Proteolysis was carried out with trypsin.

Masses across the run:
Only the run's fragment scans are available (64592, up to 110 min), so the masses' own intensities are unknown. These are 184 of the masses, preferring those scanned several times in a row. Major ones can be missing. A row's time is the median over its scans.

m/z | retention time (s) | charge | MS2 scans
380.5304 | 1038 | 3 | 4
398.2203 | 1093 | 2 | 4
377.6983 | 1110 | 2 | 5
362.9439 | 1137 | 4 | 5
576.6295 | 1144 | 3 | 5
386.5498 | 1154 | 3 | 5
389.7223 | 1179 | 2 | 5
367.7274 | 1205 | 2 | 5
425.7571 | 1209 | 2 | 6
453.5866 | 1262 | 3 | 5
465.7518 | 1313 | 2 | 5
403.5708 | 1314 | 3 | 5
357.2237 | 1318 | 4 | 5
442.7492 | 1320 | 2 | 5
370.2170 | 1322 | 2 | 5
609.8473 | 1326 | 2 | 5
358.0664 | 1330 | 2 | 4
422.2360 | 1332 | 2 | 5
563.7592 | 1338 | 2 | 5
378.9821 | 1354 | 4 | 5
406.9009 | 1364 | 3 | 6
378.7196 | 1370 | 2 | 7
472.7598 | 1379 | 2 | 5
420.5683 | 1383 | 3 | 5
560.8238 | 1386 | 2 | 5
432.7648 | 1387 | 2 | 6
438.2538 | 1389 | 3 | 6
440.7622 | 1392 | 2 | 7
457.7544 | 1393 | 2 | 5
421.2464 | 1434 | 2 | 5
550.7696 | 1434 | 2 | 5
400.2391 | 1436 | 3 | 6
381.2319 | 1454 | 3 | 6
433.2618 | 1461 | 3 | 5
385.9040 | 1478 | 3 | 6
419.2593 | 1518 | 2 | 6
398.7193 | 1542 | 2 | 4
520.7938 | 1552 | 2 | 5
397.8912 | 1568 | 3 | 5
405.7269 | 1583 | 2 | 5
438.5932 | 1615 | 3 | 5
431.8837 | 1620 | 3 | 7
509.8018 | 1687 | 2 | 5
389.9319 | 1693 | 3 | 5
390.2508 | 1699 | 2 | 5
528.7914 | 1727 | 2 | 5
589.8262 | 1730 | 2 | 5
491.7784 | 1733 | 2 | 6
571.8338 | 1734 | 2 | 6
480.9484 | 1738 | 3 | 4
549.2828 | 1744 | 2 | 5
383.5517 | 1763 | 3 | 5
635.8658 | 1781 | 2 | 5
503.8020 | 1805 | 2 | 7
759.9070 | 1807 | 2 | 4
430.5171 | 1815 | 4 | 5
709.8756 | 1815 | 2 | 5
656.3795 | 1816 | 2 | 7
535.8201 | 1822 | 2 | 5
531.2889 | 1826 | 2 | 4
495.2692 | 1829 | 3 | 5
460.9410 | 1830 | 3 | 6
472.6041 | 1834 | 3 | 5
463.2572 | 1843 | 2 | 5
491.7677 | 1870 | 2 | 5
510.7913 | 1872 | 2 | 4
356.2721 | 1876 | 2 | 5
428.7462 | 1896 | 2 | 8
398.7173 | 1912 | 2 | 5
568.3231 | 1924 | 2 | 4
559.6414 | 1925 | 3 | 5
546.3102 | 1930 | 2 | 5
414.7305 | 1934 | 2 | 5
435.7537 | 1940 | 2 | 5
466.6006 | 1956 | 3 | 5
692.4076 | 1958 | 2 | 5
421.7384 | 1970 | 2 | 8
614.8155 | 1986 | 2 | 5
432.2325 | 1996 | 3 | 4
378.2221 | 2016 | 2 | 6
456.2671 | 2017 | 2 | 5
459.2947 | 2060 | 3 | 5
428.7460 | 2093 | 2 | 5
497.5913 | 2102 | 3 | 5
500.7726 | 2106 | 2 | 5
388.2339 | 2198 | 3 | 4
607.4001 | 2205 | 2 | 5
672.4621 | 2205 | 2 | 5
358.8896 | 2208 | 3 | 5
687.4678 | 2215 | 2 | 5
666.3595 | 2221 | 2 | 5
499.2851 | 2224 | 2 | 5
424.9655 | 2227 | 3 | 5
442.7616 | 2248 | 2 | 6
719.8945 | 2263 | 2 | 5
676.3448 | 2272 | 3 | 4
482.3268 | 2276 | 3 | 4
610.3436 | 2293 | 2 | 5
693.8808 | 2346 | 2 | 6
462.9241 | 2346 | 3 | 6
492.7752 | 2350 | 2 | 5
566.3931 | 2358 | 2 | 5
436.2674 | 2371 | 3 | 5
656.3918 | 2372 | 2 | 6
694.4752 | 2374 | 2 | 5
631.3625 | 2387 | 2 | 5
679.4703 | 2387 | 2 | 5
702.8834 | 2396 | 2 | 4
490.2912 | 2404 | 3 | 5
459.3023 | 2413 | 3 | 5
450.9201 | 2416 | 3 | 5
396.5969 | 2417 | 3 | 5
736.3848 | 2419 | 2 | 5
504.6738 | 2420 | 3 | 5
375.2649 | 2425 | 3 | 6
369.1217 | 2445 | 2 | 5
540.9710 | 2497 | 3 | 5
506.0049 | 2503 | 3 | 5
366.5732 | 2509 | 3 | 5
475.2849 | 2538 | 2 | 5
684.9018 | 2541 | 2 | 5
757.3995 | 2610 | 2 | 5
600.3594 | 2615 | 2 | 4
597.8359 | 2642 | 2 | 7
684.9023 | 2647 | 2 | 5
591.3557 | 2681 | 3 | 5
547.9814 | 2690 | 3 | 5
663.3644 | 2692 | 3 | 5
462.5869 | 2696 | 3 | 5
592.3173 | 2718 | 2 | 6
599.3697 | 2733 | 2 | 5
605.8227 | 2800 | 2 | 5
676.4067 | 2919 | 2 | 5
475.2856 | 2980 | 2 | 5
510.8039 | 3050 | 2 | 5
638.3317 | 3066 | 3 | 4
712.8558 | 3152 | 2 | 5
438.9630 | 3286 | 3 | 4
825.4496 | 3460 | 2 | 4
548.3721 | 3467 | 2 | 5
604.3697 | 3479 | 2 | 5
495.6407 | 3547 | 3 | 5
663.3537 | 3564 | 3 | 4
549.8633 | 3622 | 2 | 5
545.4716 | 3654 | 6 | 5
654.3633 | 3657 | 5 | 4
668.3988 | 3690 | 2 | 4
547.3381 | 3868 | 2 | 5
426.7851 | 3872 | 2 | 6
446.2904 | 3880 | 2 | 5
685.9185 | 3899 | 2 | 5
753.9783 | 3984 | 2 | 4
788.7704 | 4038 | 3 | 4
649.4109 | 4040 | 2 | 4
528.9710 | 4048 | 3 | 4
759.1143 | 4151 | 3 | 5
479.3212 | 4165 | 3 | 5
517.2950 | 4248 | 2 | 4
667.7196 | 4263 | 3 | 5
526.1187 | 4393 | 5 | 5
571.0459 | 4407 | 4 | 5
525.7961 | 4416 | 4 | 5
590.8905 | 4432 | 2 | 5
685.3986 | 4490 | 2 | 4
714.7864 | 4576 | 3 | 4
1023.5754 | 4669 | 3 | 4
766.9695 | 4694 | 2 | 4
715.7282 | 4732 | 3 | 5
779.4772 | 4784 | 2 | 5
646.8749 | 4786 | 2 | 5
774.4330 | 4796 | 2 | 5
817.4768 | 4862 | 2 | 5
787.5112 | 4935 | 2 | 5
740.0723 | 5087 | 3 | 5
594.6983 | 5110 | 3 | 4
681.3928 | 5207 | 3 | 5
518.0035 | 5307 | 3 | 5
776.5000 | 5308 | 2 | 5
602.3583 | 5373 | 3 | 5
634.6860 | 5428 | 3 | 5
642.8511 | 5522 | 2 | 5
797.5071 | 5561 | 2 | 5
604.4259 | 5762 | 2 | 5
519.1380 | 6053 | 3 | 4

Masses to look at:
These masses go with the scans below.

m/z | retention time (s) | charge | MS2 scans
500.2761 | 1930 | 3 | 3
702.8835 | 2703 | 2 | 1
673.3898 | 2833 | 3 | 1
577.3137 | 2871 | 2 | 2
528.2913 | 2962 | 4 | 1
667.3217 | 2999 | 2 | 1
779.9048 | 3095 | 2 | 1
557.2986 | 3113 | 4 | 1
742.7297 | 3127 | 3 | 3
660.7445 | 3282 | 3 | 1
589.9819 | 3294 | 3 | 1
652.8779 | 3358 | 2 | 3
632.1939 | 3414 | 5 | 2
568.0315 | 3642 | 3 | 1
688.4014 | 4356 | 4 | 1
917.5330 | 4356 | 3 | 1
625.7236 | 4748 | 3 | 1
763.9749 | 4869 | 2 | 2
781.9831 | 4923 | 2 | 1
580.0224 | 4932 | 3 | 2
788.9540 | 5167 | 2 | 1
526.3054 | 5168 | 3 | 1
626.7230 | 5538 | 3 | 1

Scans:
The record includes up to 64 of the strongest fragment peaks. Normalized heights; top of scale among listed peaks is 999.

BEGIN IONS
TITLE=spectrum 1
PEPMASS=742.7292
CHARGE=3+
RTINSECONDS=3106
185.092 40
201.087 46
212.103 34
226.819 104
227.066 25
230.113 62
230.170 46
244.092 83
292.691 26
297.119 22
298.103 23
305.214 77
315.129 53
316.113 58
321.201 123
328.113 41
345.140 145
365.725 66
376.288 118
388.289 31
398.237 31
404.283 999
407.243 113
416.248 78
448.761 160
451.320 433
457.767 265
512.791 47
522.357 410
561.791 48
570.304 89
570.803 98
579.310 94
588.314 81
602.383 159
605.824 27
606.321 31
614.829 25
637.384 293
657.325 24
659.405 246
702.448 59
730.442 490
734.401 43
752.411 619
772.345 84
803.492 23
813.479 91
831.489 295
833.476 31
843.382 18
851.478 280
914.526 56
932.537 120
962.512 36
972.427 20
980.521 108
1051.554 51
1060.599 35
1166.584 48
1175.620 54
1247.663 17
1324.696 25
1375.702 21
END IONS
Best hit: (+304.21)-VPTGATTQDAEVDDAK(+304.21)
ID confidence: 0.99
Ion assignments: y_1 (451.320), y_2 (522.357), y_3 (637.384), y_4 (752.411), y_5 (851.478), y_6 (980.521), y_7 (1051.554), y_8 (1166.584), b_1 (404.283), b_3 (602.383), b_4 (659.405), b_5 (730.442), b_6 (831.489), b_7 (932.537), b_8 (1060.599), b_9 (1175.620), b_11 (1375.702), y_4-H2O (734.401), y_5-H2O (833.476), y_6-H2O (962.512), b_6-H2O (813.479), b_7-H2O (914.526), a_1 (376.288), a_5 (702.448), a_6 (803.492), int. AE (201.087), int. TQ-H2O (212.103), int. TQ (230.113), int. QD (244.092), int. DAE-H2O (298.103), int. QDA (315.129), int. DAE (316.113), int. TQD (345.140), whole tag (305.214)

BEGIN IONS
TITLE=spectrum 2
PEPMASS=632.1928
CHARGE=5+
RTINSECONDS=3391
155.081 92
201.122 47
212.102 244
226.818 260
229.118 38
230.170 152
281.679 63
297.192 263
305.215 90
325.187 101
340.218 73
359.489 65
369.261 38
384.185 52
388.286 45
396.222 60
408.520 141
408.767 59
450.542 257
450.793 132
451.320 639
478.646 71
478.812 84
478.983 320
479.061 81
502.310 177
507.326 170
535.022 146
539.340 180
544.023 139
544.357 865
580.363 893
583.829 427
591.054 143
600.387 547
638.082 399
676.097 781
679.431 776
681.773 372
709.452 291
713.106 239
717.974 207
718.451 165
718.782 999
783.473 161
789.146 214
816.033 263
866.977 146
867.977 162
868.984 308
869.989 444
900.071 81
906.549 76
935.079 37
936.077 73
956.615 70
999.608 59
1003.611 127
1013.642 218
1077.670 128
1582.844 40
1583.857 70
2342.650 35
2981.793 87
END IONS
Best hit: (+304.21)-K(+304.21)HQK(+304.21)PVPALNQPGGIVEK(+304.21)
ID confidence: 0.99
Ion assignments: y_1 (451.320), y_2 (580.363), y_3 (679.431), y_3 2+ (340.218), y_7 (1003.611), y_7 2+ (502.310), b_1 2+ (369.261), b_4 2+ (717.974), b_4 3+ (478.983), b_6 2+ (816.033), b_6 3+ (544.357), b_8 2+ (900.071), b_8 3+ (600.387), b_9 2+ (956.615), b_9 3+ (638.082), b_10 2+ (1013.642), b_10 3+ (676.097), b_11 2+ (1077.670), b_11 3+ (718.782), b_14 3+ (789.146), y_2-H2O 2+ (281.679), b_4-NH3 2+ (709.452), int. PG (155.081), int. VE-CO (201.122), int. PGG (212.102), int. VE (229.118), int. PGGI (325.187), int. PALN (396.222), whole tag (305.215)

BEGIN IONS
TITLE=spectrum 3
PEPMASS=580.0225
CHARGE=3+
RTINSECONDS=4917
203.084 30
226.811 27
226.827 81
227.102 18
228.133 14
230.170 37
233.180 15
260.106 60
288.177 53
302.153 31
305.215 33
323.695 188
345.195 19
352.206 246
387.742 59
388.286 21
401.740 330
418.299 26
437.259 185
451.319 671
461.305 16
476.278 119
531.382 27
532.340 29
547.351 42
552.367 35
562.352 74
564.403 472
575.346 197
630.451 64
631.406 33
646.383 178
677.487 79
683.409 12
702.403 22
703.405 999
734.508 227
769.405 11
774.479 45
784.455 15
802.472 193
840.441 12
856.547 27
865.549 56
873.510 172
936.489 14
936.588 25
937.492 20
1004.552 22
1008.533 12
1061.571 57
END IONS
Best hit: (+304.21)-GNVAGVAMGLIK(+304.21)
ID confidence: 0.99
Ion assignments: y_1 (451.319), y_2 (564.403), y_3 (677.487), y_4 (734.508), y_5 (865.549), y_6 (936.588), b_2 (476.278), b_3 (575.346), b_4 (646.383), b_5 (703.405), b_6 (802.472), b_7 (873.510), b_8 (1004.552), b_9 (1061.571), b_6-H2O (784.455), a_3 (547.351), a_6 (774.479), int. AM (203.084), int. VAG (228.133), int. AMG (260.106), int. VAM (302.153), whole tag (305.215)

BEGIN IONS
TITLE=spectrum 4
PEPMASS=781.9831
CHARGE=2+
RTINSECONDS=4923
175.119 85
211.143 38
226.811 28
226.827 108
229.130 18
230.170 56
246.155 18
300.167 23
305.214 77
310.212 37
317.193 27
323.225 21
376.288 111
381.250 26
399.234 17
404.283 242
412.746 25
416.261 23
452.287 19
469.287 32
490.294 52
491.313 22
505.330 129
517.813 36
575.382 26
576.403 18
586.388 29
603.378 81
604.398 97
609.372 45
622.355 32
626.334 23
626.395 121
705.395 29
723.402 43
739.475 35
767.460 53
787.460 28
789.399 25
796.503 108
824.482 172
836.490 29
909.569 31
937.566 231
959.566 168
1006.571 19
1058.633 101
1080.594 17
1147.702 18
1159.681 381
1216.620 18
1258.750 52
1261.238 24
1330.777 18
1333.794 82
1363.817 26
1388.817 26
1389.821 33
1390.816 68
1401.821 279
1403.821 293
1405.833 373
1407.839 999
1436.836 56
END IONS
Best hit: (+304.21)-VTVYGLPIVAAR
ID confidence: 0.99
Ion assignments: y_1 (175.119), y_2 (246.155), y_3 (317.193), y_4 (416.261), y_6 (626.395), y_7 (739.475), y_8 (796.503), y_9 (959.566), y_10 (1058.633), y_11 (1159.681), b_1 (404.283), b_2 (505.330), b_3 (604.398), b_4 (767.460), b_5 (824.482), b_6 (937.566), b_8 (1147.702), y_2-NH3 (229.130), y_3-NH3 (300.167), y_4-NH3 (399.234), y_6-NH3 (609.372), b_3-H2O (586.388), a_1 (376.288), a_3 (576.403), a_6 (909.569), int. LP (211.143), int. PIV (310.212), int. GLPI (381.250), int. PIVAA (452.287), whole tag (305.214)
Further peaks fit a co-eluting peptide: (+304.21)-SVMTLFSGPTDIYSHQVR/3 at m/z 781.41, with b_2 (491.313), b_3 (622.355), y_5 (626.334), b_4 (723.402), y_6 (789.399), b_5 (836.490)

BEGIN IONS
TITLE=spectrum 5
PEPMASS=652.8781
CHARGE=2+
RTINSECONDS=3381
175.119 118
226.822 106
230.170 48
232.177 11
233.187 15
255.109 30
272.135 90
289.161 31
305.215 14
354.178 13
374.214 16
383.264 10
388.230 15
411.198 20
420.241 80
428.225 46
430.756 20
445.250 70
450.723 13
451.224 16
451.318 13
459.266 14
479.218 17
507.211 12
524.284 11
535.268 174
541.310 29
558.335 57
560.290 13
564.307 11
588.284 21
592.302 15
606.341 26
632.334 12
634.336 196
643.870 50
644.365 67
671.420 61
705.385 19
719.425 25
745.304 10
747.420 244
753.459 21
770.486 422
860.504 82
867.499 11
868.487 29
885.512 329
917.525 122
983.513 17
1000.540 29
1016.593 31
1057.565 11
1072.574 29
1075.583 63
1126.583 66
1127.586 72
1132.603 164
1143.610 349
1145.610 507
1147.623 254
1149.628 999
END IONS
Best hit: (+304.21)-DDVIIGVNR
ID confidence: 0.99
Ion assignments: y_1 (175.119), y_2 (289.161), y_3 (388.230), y_4 (445.250), y_5 (558.335), y_6 (671.420), y_7 (770.486), y_8 (885.512), b_1 (420.241), b_2 (535.268), b_3 (634.336), b_4 (747.420), b_5 (860.504), b_6 (917.525), b_7 (1016.593), y_2-NH3 (272.135), y_4-NH3 (428.225), y_5-NH3 (541.310), y_7-NH3 (753.459), y_8-H2O (867.499), y_8-NH3 (868.487), a_3 (606.341), a_4 (719.425), precursor-H2O 2+ (643.870), precursor-NH3 2+ (644.365), int. VIIG (383.264), whole tag (305.215)

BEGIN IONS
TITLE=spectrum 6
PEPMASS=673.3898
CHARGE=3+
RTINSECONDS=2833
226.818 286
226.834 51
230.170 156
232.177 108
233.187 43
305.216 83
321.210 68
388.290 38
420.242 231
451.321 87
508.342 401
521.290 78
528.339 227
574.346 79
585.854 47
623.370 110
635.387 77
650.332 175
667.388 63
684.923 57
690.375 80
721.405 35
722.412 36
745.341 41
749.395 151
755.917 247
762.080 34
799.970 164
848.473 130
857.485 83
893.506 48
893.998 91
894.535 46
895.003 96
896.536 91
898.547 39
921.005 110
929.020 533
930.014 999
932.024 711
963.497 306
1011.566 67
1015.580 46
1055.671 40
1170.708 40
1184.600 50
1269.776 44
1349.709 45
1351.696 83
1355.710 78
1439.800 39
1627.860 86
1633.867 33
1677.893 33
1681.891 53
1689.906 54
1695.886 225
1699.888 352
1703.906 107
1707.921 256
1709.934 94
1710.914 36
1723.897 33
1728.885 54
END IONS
Best hit: (+304.21)-DTEVVDK(+304.21)DGK(+304.21)
ID confidence: 0.99
Ion assignments: y_1 (451.321), y_2 (508.342), y_3 (623.370), y_4 (1055.671), y_4 2+ (528.339), y_5 (1170.708), y_5 2+ (585.854), y_6 (1269.776), y_6 2+ (635.387), y_7 2+ (684.923), y_9 2+ (799.970), b_1 (420.242), b_2 (521.290), b_3 (650.332), b_4 (749.395), b_5 (848.473), b_6 (963.497), b_8 2+ (755.917), a_4 (721.405), precursor-H2O 3+ (667.388), whole tag (305.216)

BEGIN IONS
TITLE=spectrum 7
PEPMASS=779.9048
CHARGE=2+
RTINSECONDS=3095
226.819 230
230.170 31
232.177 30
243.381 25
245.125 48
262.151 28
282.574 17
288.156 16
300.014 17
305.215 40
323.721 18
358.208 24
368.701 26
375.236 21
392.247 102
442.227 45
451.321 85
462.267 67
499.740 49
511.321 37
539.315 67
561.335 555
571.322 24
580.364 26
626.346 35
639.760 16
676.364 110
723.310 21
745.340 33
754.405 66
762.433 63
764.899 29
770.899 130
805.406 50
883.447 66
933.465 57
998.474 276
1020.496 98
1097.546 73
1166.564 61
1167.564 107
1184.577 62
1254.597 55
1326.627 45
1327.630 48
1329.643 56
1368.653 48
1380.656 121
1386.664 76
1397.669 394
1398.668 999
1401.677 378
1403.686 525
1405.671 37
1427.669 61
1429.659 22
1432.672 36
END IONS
Best hit: (+304.21)-SFSQEDVSISR
ID confidence: 0.99
Ion assignments: y_2 (262.151), y_3 (375.236), y_4 (462.267), y_5 (561.335), y_6 (676.364), y_7 (805.406), y_8 (933.465), y_9 (1020.496), y_10 (1167.564), b_1 (392.247), b_2 (539.315), b_3 (626.346), b_4 (754.405), b_5 (883.447), b_6 (998.474), b_7 (1097.546), b_8 (1184.577), y_2-NH3 (245.125), y_3-NH3 (358.208), b_8-H2O (1166.564), a_2 (511.321), precursor-H2O 2+ (770.899), int. SIS (288.156), whole tag (305.215)

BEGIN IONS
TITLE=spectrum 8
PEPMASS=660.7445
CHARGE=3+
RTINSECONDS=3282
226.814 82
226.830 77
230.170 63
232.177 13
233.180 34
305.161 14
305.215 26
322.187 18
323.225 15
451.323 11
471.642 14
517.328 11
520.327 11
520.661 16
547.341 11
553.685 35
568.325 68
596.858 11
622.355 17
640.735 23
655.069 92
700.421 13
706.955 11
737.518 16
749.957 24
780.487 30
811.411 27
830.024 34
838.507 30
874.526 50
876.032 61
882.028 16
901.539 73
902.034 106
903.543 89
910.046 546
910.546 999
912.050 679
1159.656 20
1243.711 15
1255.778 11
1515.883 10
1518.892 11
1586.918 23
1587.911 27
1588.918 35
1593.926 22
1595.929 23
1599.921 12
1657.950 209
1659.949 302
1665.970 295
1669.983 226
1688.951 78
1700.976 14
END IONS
Best hit: (+304.21)-K(+304.21)K(+304.21)NEFVFR
ID confidence: 0.90
Ion assignments: y_2 (322.187), y_4 (568.325), y_6 (811.411), y_7 (1243.711), y_7 2+ (622.355), b_1 (737.518), b_4 2+ (706.955), b_5 2+ (780.487), b_6 2+ (830.024), y_2-NH3 (305.161), precursor-NH3 3+ (655.069), whole tag (305.215)

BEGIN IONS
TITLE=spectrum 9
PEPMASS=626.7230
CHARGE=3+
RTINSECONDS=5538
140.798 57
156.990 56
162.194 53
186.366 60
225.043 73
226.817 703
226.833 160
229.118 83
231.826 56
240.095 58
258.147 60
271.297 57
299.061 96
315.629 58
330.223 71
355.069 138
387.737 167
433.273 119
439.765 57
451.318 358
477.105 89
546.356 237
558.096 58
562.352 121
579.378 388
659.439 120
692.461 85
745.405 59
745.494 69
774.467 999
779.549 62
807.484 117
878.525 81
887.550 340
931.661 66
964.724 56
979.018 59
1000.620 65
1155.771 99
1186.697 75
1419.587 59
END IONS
Best hit: (+304.21)-QILDLLADIQK(+304.21)
ID confidence: 0.99
Ion assignments: y_1 (451.318), y_2 (579.378), y_3 (692.461), y_4 (807.484), y_5 (878.525), y_5 2+ (439.765), b_1 (433.273), b_2 (546.356), b_3 (659.439), b_4 (774.467), b_5 (887.550), b_8 (1186.697), y_2-NH3 (562.352), int. LD (229.118)

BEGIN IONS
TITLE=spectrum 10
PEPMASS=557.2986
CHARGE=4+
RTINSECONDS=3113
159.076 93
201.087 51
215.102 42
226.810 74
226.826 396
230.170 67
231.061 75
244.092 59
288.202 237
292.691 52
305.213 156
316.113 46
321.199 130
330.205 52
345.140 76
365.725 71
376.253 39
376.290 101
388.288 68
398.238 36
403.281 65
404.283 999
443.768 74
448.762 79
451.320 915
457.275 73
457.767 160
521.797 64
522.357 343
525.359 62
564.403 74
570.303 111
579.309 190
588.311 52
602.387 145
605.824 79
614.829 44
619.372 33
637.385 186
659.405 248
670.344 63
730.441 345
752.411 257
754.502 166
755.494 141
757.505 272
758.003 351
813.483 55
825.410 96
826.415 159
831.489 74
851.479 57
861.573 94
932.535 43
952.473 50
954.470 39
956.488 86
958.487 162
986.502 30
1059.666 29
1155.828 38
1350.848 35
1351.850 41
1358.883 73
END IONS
The same neutral mass as scan 1, in a different charge state and at about the same time. Shared peaks include scan 1's b_5, b_6, b_7, y_1, y_2, y_3, y_4 and y_5.
Best hit: (+304.21)-VPTGATTQDAEVDDAK(+304.21)
ID confidence: 0.99
Ion assignments: y_1 (451.320), y_2 (522.357), y_3 (637.385), y_4 (752.411), y_5 (851.479), b_1 (404.283), b_3 (602.387), b_4 (659.405), b_5 (730.441), b_6 (831.489), b_7 (932.535), y_3-H2O (619.372), b_6-H2O (813.483), a_1 (376.290), int. TG (159.076), int. AE (201.087), int. VD (215.102), int. DD (231.061), int. QD (244.092), int. DAE (316.113), int. TQD (345.140), whole tag (305.213)

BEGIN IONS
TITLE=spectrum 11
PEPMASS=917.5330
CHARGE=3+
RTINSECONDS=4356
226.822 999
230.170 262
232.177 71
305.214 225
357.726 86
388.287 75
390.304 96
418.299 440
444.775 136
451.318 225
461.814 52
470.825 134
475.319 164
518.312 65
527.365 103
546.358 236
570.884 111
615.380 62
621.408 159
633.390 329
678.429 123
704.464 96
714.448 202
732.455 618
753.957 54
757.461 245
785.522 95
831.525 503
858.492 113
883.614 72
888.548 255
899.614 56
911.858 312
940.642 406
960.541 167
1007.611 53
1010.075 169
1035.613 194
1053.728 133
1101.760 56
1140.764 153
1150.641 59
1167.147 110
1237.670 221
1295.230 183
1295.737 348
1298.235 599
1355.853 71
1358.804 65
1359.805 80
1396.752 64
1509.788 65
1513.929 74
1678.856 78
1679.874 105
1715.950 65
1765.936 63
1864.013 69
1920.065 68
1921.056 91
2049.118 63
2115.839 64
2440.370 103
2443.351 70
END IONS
Best hit: (+304.21)-LGASVVGFSDSANTSLGK(+304.21)K(+304.21)
ID confidence: 0.99
Ion assignments: y_1 (451.318), y_2 (883.614), y_3 (940.642), y_3 2+ (470.825), y_4 (1053.728), y_4 2+ (527.365), y_5 (1140.764), y_5 2+ (570.884), y_6 2+ (621.408), y_7 (1355.853), y_7 2+ (678.429), y_9 (1513.929), y_9 2+ (757.461), y_11 2+ (858.492), y_13 (1920.065), y_13 2+ (960.541), y_14 2+ (1010.075), y_18 2+ (1167.147), b_1 (418.299), b_2 (475.319), b_3 (546.358), b_4 (633.390), b_5 (732.455), b_6 (831.525), b_7 (888.548), b_8 (1035.613), b_10 (1237.670), b_13 (1509.788), b_18 2+ (1150.641), b_4-H2O (615.380), b_5-H2O (714.448), b_15-H2O (1679.874), a_1 (390.304), a_5 (704.464), precursor-NH3 3+ (911.858), whole tag (305.214), y_13 M+1 (1921.056)

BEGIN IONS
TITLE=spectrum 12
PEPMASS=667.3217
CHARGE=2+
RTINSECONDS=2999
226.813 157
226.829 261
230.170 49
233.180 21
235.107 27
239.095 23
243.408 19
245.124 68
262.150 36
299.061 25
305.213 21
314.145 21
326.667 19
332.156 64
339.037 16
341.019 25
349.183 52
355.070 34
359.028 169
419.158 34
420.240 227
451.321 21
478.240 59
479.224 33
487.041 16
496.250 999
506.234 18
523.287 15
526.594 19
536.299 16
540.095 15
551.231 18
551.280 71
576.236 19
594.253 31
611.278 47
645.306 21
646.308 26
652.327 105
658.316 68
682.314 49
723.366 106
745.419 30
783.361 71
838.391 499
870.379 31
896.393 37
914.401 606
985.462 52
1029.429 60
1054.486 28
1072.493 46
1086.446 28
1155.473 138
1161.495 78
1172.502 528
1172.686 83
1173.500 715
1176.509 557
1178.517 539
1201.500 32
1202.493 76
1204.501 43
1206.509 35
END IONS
Best hit: (+304.21)-DMTADFSSR
ID confidence: 0.99
Ion assignments: y_2 (262.150), y_3 (349.183), y_4 (496.250), y_5 (611.278), y_6 (682.314), y_7 (783.361), y_8 (914.401), b_1 (420.240), b_2 (551.280), b_3 (652.327), b_4 (723.366), b_5 (838.391), b_6 (985.462), b_7 (1072.493), y_2-NH3 (245.124), y_3-NH3 (332.156), y_4-H2O (478.240), y_4-NH3 (479.224), y_5-NH3 (594.253), y_8-H2O (896.393), b_7-H2O (1054.486), a_2 (523.287), precursor-H2O 2+ (658.316), int. FS (235.107), int. MTAD (419.158), whole tag (305.213)

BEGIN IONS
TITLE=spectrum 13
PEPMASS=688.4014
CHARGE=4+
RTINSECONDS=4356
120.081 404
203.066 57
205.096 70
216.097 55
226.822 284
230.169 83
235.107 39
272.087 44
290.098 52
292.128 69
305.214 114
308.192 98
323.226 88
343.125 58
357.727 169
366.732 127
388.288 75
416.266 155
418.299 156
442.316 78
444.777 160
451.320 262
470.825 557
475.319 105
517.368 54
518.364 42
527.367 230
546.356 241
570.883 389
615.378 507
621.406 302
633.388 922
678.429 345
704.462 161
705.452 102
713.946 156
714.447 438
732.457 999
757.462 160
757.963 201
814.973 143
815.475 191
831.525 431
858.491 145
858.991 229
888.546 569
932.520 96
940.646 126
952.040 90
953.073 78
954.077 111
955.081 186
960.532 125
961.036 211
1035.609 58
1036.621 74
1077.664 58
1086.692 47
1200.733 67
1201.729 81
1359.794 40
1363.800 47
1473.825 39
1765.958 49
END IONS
Same neutral mass as scan 11, in a different charge state and at about the same time. Recurring here: scan 11's y_3 2+, y_4 2+, y_5 2+, y_6 2+, y_7 2+, y_9 2+, y_11 2+ and y_13 2+.
Best hit: (+304.21)-LGASVVGFSDSANTSLGK(+304.21)K(+304.21)
ID confidence: 0.99
Ion assignments: y_1 (451.320), y_2 2+ (442.316), y_3 (940.646), y_3 2+ (470.825), y_4 2+ (527.367), y_5 2+ (570.883), y_6 2+ (621.406), y_7 2+ (678.429), y_8 2+ (713.946), y_9 2+ (757.462), y_10 2+ (814.973), y_11 2+ (858.491), y_13 2+ (960.532), b_1 (418.299), b_2 (475.319), b_3 (546.356), b_4 (633.388), b_5 (732.457), b_6 (831.525), b_7 (888.546), b_8 (1035.609), b_4-H2O (615.378), b_5-H2O (714.447), a_3 (518.364), a_5 (704.462), int. SD (203.066), int. GF (205.096), int. NT (216.097), int. FS (235.107), int. SDS-H2O (272.087), int. SDS (290.098), int. GFS (292.128), imm. F (120.081), whole tag (305.214), y_9 2+ M+1 (757.963), y_10 2+ M+1 (815.475), y_11 2+ M+1 (858.991), y_13 2+ M+1 (961.036), b_8 M+1 (1036.621)

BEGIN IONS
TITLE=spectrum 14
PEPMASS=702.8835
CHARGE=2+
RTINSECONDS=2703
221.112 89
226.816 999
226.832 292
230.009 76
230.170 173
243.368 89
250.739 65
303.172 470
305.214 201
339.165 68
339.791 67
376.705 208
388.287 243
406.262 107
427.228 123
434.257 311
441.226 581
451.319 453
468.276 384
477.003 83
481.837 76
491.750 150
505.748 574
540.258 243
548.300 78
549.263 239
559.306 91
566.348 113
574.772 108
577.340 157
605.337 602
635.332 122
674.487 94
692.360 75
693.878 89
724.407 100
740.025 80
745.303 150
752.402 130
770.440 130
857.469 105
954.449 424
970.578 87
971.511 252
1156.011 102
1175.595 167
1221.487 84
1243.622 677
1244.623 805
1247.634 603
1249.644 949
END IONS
Best hit: (+304.21)-EGGSGFDK(+304.21)
ID confidence: 0.99
Ion assignments: y_1 (451.319), y_2 (566.348), y_4 (770.440), y_5 (857.469), y_7 (971.511), b_1 (434.257), b_3 (548.300), b_4 (635.332), b_5 (692.360), b_7 (954.449), a_1 (406.262), precursor-H2O 2+ (693.878), whole tag (305.214)

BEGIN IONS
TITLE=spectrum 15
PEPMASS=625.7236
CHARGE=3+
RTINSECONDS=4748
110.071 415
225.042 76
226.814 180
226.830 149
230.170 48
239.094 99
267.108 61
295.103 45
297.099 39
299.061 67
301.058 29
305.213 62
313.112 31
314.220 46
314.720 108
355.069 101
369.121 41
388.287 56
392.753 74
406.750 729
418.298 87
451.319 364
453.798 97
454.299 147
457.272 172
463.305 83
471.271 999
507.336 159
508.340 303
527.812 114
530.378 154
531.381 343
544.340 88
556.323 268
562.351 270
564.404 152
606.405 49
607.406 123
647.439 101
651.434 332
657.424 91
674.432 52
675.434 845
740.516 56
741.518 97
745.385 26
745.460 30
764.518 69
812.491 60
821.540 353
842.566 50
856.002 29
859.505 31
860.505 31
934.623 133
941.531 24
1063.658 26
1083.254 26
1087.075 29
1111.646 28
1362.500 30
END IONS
Best hit: (+304.21)-GLSLHEIGLSLK(+304.21)
ID confidence: 0.98
Ion assignments: y_1 (451.319), y_2 (564.404), y_3 (651.434), y_4 (764.518), y_5 (821.540), y_6 (934.623), y_7 (1063.658), b_3 (562.351), b_4 (675.434), b_5 (812.491), b_5 2+ (406.750), b_6 (941.531), b_6 2+ (471.271), b_7 2+ (527.812), b_8 (1111.646), b_8 2+ (556.323), b_3-H2O (544.340), b_4-H2O (657.424), a_4 (647.439), int. HE (267.108), imm. H (110.071), whole tag (305.213)

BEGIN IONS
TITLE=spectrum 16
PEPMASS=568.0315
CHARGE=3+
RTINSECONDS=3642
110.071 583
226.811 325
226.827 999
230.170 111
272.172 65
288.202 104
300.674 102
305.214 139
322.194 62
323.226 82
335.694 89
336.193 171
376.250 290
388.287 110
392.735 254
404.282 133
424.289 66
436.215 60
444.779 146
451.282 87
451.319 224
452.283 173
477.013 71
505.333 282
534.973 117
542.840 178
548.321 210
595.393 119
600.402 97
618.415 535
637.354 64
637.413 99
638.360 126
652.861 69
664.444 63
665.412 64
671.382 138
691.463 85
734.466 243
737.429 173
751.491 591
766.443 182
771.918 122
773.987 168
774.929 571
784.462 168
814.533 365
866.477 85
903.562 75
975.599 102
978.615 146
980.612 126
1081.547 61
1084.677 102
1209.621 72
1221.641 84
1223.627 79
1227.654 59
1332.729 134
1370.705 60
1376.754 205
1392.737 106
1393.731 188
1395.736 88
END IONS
Best hit: (+304.21)-VTIPVHPIIRPR
ID confidence: 0.99
Ion assignments: y_2 (272.172), y_6 (751.491), y_6 2+ (376.250), y_7 2+ (444.779), y_9 (1084.677), y_9 2+ (542.840), b_1 (404.282), b_2 (505.333), b_3 (618.415), b_5 (814.533), y_5-NH3 (637.413), y_6-NH3 (734.466), b_3-H2O (600.402), imm. H (110.071), whole tag (305.214)

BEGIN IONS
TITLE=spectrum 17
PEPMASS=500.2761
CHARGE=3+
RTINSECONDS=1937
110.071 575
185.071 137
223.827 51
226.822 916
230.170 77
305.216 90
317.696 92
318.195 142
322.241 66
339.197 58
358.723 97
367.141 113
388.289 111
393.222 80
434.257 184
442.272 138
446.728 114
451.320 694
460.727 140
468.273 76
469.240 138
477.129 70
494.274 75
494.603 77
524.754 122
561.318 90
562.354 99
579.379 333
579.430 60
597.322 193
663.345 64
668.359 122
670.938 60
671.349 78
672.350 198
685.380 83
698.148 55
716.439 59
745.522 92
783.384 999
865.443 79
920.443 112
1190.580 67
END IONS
Best hit: (+304.21)-EYADHQK(+304.21)
ID confidence: 0.99
Ion assignments: y_1 (451.320), y_2 (579.379), y_3 (716.439), y_3 2+ (358.723), b_1 (434.257), b_2 (597.322), b_3 (668.359), b_4 (783.384), b_5 (920.443), b_5 2+ (460.727), b_6 2+ (524.754), y_2-NH3 (562.354), precursor-H2O 3+ (494.274), precursor-NH3 3+ (494.603), imm. H (110.071), whole tag (305.216)

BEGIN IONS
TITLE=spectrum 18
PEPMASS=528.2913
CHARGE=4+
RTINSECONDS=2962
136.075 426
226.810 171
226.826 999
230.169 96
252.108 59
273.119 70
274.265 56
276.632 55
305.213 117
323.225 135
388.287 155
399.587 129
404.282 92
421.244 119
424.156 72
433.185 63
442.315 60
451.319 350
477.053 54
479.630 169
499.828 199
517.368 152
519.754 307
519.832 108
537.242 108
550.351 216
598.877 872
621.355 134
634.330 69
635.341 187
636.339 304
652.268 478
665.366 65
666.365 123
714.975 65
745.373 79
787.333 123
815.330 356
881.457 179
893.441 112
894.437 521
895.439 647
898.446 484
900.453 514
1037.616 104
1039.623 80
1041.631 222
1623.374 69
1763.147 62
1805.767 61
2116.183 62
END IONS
Best hit: HNDGLDYVPTDK(+304.21)K(+304.21)
ID confidence: 0.99
Ion assignments: y_1 (451.319), y_2 2+ (442.315), y_3 2+ (499.828), y_4 2+ (550.351), y_5 2+ (598.877), y_5 3+ (399.587), b_2 (252.108), b_4 (424.156), b_5 (537.242), b_6 (652.268), b_7 (815.330), a_7 (787.333), imm. Y (136.075), whole tag (305.213)

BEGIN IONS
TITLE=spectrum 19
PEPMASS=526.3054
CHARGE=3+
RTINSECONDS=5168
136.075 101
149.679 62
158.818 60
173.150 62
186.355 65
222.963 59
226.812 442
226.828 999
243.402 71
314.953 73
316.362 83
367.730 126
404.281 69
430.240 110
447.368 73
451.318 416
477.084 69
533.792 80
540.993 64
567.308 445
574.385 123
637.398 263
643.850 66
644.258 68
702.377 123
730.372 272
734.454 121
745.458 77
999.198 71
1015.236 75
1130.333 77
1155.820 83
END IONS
Best hit: (+304.21)-FDYLPWK(+304.21)
ID confidence: 0.95
Ion assignments: y_1 (451.318), y_2 (637.398), y_3 (734.454), y_3 2+ (367.730), b_2 (567.308), b_3 (730.372), a_3 (702.377), imm. Y (136.075)

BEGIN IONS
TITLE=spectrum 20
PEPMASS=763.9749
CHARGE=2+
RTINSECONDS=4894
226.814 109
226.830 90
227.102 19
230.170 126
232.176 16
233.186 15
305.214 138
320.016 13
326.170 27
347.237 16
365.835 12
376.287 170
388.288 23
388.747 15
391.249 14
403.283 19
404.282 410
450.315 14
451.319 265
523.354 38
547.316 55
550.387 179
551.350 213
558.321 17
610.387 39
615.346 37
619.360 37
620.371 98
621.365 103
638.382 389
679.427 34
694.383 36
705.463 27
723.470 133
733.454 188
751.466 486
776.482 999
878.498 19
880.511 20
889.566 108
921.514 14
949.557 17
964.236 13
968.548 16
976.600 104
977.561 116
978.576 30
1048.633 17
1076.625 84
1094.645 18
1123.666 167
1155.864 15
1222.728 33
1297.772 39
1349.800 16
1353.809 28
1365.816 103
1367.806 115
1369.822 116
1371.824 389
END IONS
Best hit: (+304.21)-VFSLPEVK(+304.21)
ID confidence: 0.99
Ion assignments: y_1 (451.319), y_2 (550.387), y_3 (679.427), y_4 (776.482), y_4 2+ (388.747), y_5 (889.566), y_6 (976.600), y_7 (1123.666), b_1 (404.282), b_2 (551.350), b_3 (638.382), b_4 (751.466), b_6 (977.561), b_7 (1076.625), b_3-H2O (620.371), b_4-H2O (733.454), a_1 (376.287), a_2 (523.354), a_3 (610.387), a_4 (723.470), a_7 (1048.633), int. PE (227.102), int. PEV (326.170), whole tag (305.214)

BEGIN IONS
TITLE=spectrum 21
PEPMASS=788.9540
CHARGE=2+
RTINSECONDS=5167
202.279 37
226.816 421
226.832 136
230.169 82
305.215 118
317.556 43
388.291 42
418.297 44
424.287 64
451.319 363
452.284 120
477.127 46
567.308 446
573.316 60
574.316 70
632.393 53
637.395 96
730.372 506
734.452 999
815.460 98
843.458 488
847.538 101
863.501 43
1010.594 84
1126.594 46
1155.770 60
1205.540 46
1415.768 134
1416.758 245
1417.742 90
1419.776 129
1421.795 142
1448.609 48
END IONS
Same neutral mass as scan 19, in a different charge state and at about the same time. The peaks in common include scan 19's b_2, b_3, y_1, y_2 and y_3.
Best hit: (+304.21)-FDYLPWK(+304.21)
ID confidence: 0.99
Ion assignments: y_1 (451.319), y_2 (637.395), y_3 (734.452), y_4 (847.538), y_5 (1010.594), b_1 (452.284), b_2 (567.308), b_3 (730.372), b_4 (843.458), b_6 (1126.594), a_1 (424.287), a_4 (815.460), whole tag (305.215)

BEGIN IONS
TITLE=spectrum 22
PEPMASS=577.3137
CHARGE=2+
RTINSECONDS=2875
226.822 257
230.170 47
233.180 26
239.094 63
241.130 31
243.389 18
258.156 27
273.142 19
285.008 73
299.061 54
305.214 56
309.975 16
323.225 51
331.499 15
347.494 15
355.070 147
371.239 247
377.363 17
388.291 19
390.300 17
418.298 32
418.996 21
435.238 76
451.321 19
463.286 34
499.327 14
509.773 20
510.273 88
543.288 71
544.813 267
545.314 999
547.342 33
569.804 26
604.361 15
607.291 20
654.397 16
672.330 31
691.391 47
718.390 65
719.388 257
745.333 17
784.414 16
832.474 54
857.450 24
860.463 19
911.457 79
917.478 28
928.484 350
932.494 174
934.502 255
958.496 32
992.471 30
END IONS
Best hit: (+304.21)-LEGDLM(+15.99)R
ID confidence: 0.90
Ion assignments: y_3 (435.238), y_5 (607.291), b_1 (418.298), b_2 (547.342), b_3 (604.361), b_4 (719.388), b_5 (832.474), y_2-CH4SO (258.156), y_3-CH4SO (371.239), y_5-CH4SO (543.288), y_6-CH4SO (672.330), a_1 (390.300), a_4 (691.391), precursor-CH4SO 2+ (545.314), whole tag (305.214)

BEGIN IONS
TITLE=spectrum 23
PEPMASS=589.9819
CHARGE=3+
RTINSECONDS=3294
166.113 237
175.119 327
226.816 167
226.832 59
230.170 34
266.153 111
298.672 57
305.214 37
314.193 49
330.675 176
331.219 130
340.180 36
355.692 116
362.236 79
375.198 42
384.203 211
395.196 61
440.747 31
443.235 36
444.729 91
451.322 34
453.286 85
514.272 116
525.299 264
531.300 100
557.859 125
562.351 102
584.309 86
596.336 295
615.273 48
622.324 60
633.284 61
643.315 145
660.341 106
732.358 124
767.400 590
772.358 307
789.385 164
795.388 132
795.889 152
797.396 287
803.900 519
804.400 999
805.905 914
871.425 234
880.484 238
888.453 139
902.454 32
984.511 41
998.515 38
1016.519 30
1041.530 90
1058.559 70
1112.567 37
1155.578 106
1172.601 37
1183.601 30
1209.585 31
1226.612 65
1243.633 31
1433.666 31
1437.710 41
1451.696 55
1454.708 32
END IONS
Best hit: (+304.21)-GYANGLVEEAERR
ID confidence: 0.99
Ion assignments: y_1 (175.119), y_2 (331.219), y_2 2+ (166.113), y_4 (531.300), y_4 2+ (266.153), y_5 (660.341), y_5 2+ (330.675), y_6 (789.385), y_6 2+ (395.196), y_7 (888.453), y_7 2+ (444.729), y_9 (1058.559), y_10 (1172.601), y_11 (1243.633), y_11 2+ (622.324), b_1 (362.236), b_2 (525.299), b_3 (596.336), b_5 (767.400), b_6 (880.484), b_11 (1437.710), y_2-NH3 (314.193), y_3-NH3 (443.235), y_4-NH3 (514.272), y_5-NH3 (643.315), y_6-NH3 (772.358), y_7-NH3 (871.425), y_8-NH3 (984.511), y_9-NH3 (1041.530), y_10-NH3 (1155.578), y_11-NH3 (1226.612), precursor-NH3 3+ (584.309), whole tag (305.214)

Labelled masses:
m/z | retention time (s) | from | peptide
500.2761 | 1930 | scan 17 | (+304.21)-EYADHQK(+304.21)
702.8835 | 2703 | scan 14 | (+304.21)-EGGSGFDK(+304.21)
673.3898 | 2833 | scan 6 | (+304.21)-DTEVVDK(+304.21)DGK(+304.21)
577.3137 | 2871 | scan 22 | (+304.21)-LEGDLM(+15.99)R
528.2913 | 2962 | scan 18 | HNDGLDYVPTDK(+304.21)K(+304.21)
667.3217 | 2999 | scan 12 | (+304.21)-DMTADFSSR
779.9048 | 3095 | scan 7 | (+304.21)-SFSQEDVSISR
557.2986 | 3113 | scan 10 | (+304.21)-VPTGATTQDAEVDDAK(+304.21)
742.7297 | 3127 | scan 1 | (+304.21)-VPTGATTQDAEVDDAK(+304.21)
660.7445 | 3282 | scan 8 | (+304.21)-K(+304.21)K(+304.21)NEFVFR
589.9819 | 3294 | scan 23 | (+304.21)-GYANGLVEEAERR
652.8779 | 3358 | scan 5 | (+304.21)-DDVIIGVNR
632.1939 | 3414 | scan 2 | (+304.21)-K(+304.21)HQK(+304.21)PVPALNQPGGIVEK(+304.21)
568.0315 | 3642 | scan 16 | (+304.21)-VTIPVHPIIRPR
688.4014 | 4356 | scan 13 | (+304.21)-LGASVVGFSDSANTSLGK(+304.21)K(+304.21)
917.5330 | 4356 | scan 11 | (+304.21)-LGASVVGFSDSANTSLGK(+304.21)K(+304.21)
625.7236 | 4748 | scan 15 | (+304.21)-GLSLHEIGLSLK(+304.21)
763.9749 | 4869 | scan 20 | (+304.21)-VFSLPEVK(+304.21)
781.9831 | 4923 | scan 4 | (+304.21)-VTVYGLPIVAAR
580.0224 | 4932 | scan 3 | (+304.21)-GNVAGVAMGLIK(+304.21)
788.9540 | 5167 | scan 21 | (+304.21)-FDYLPWK(+304.21)
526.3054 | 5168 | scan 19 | (+304.21)-FDYLPWK(+304.21)
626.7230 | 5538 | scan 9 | (+304.21)-QILDLLADIQK(+304.21)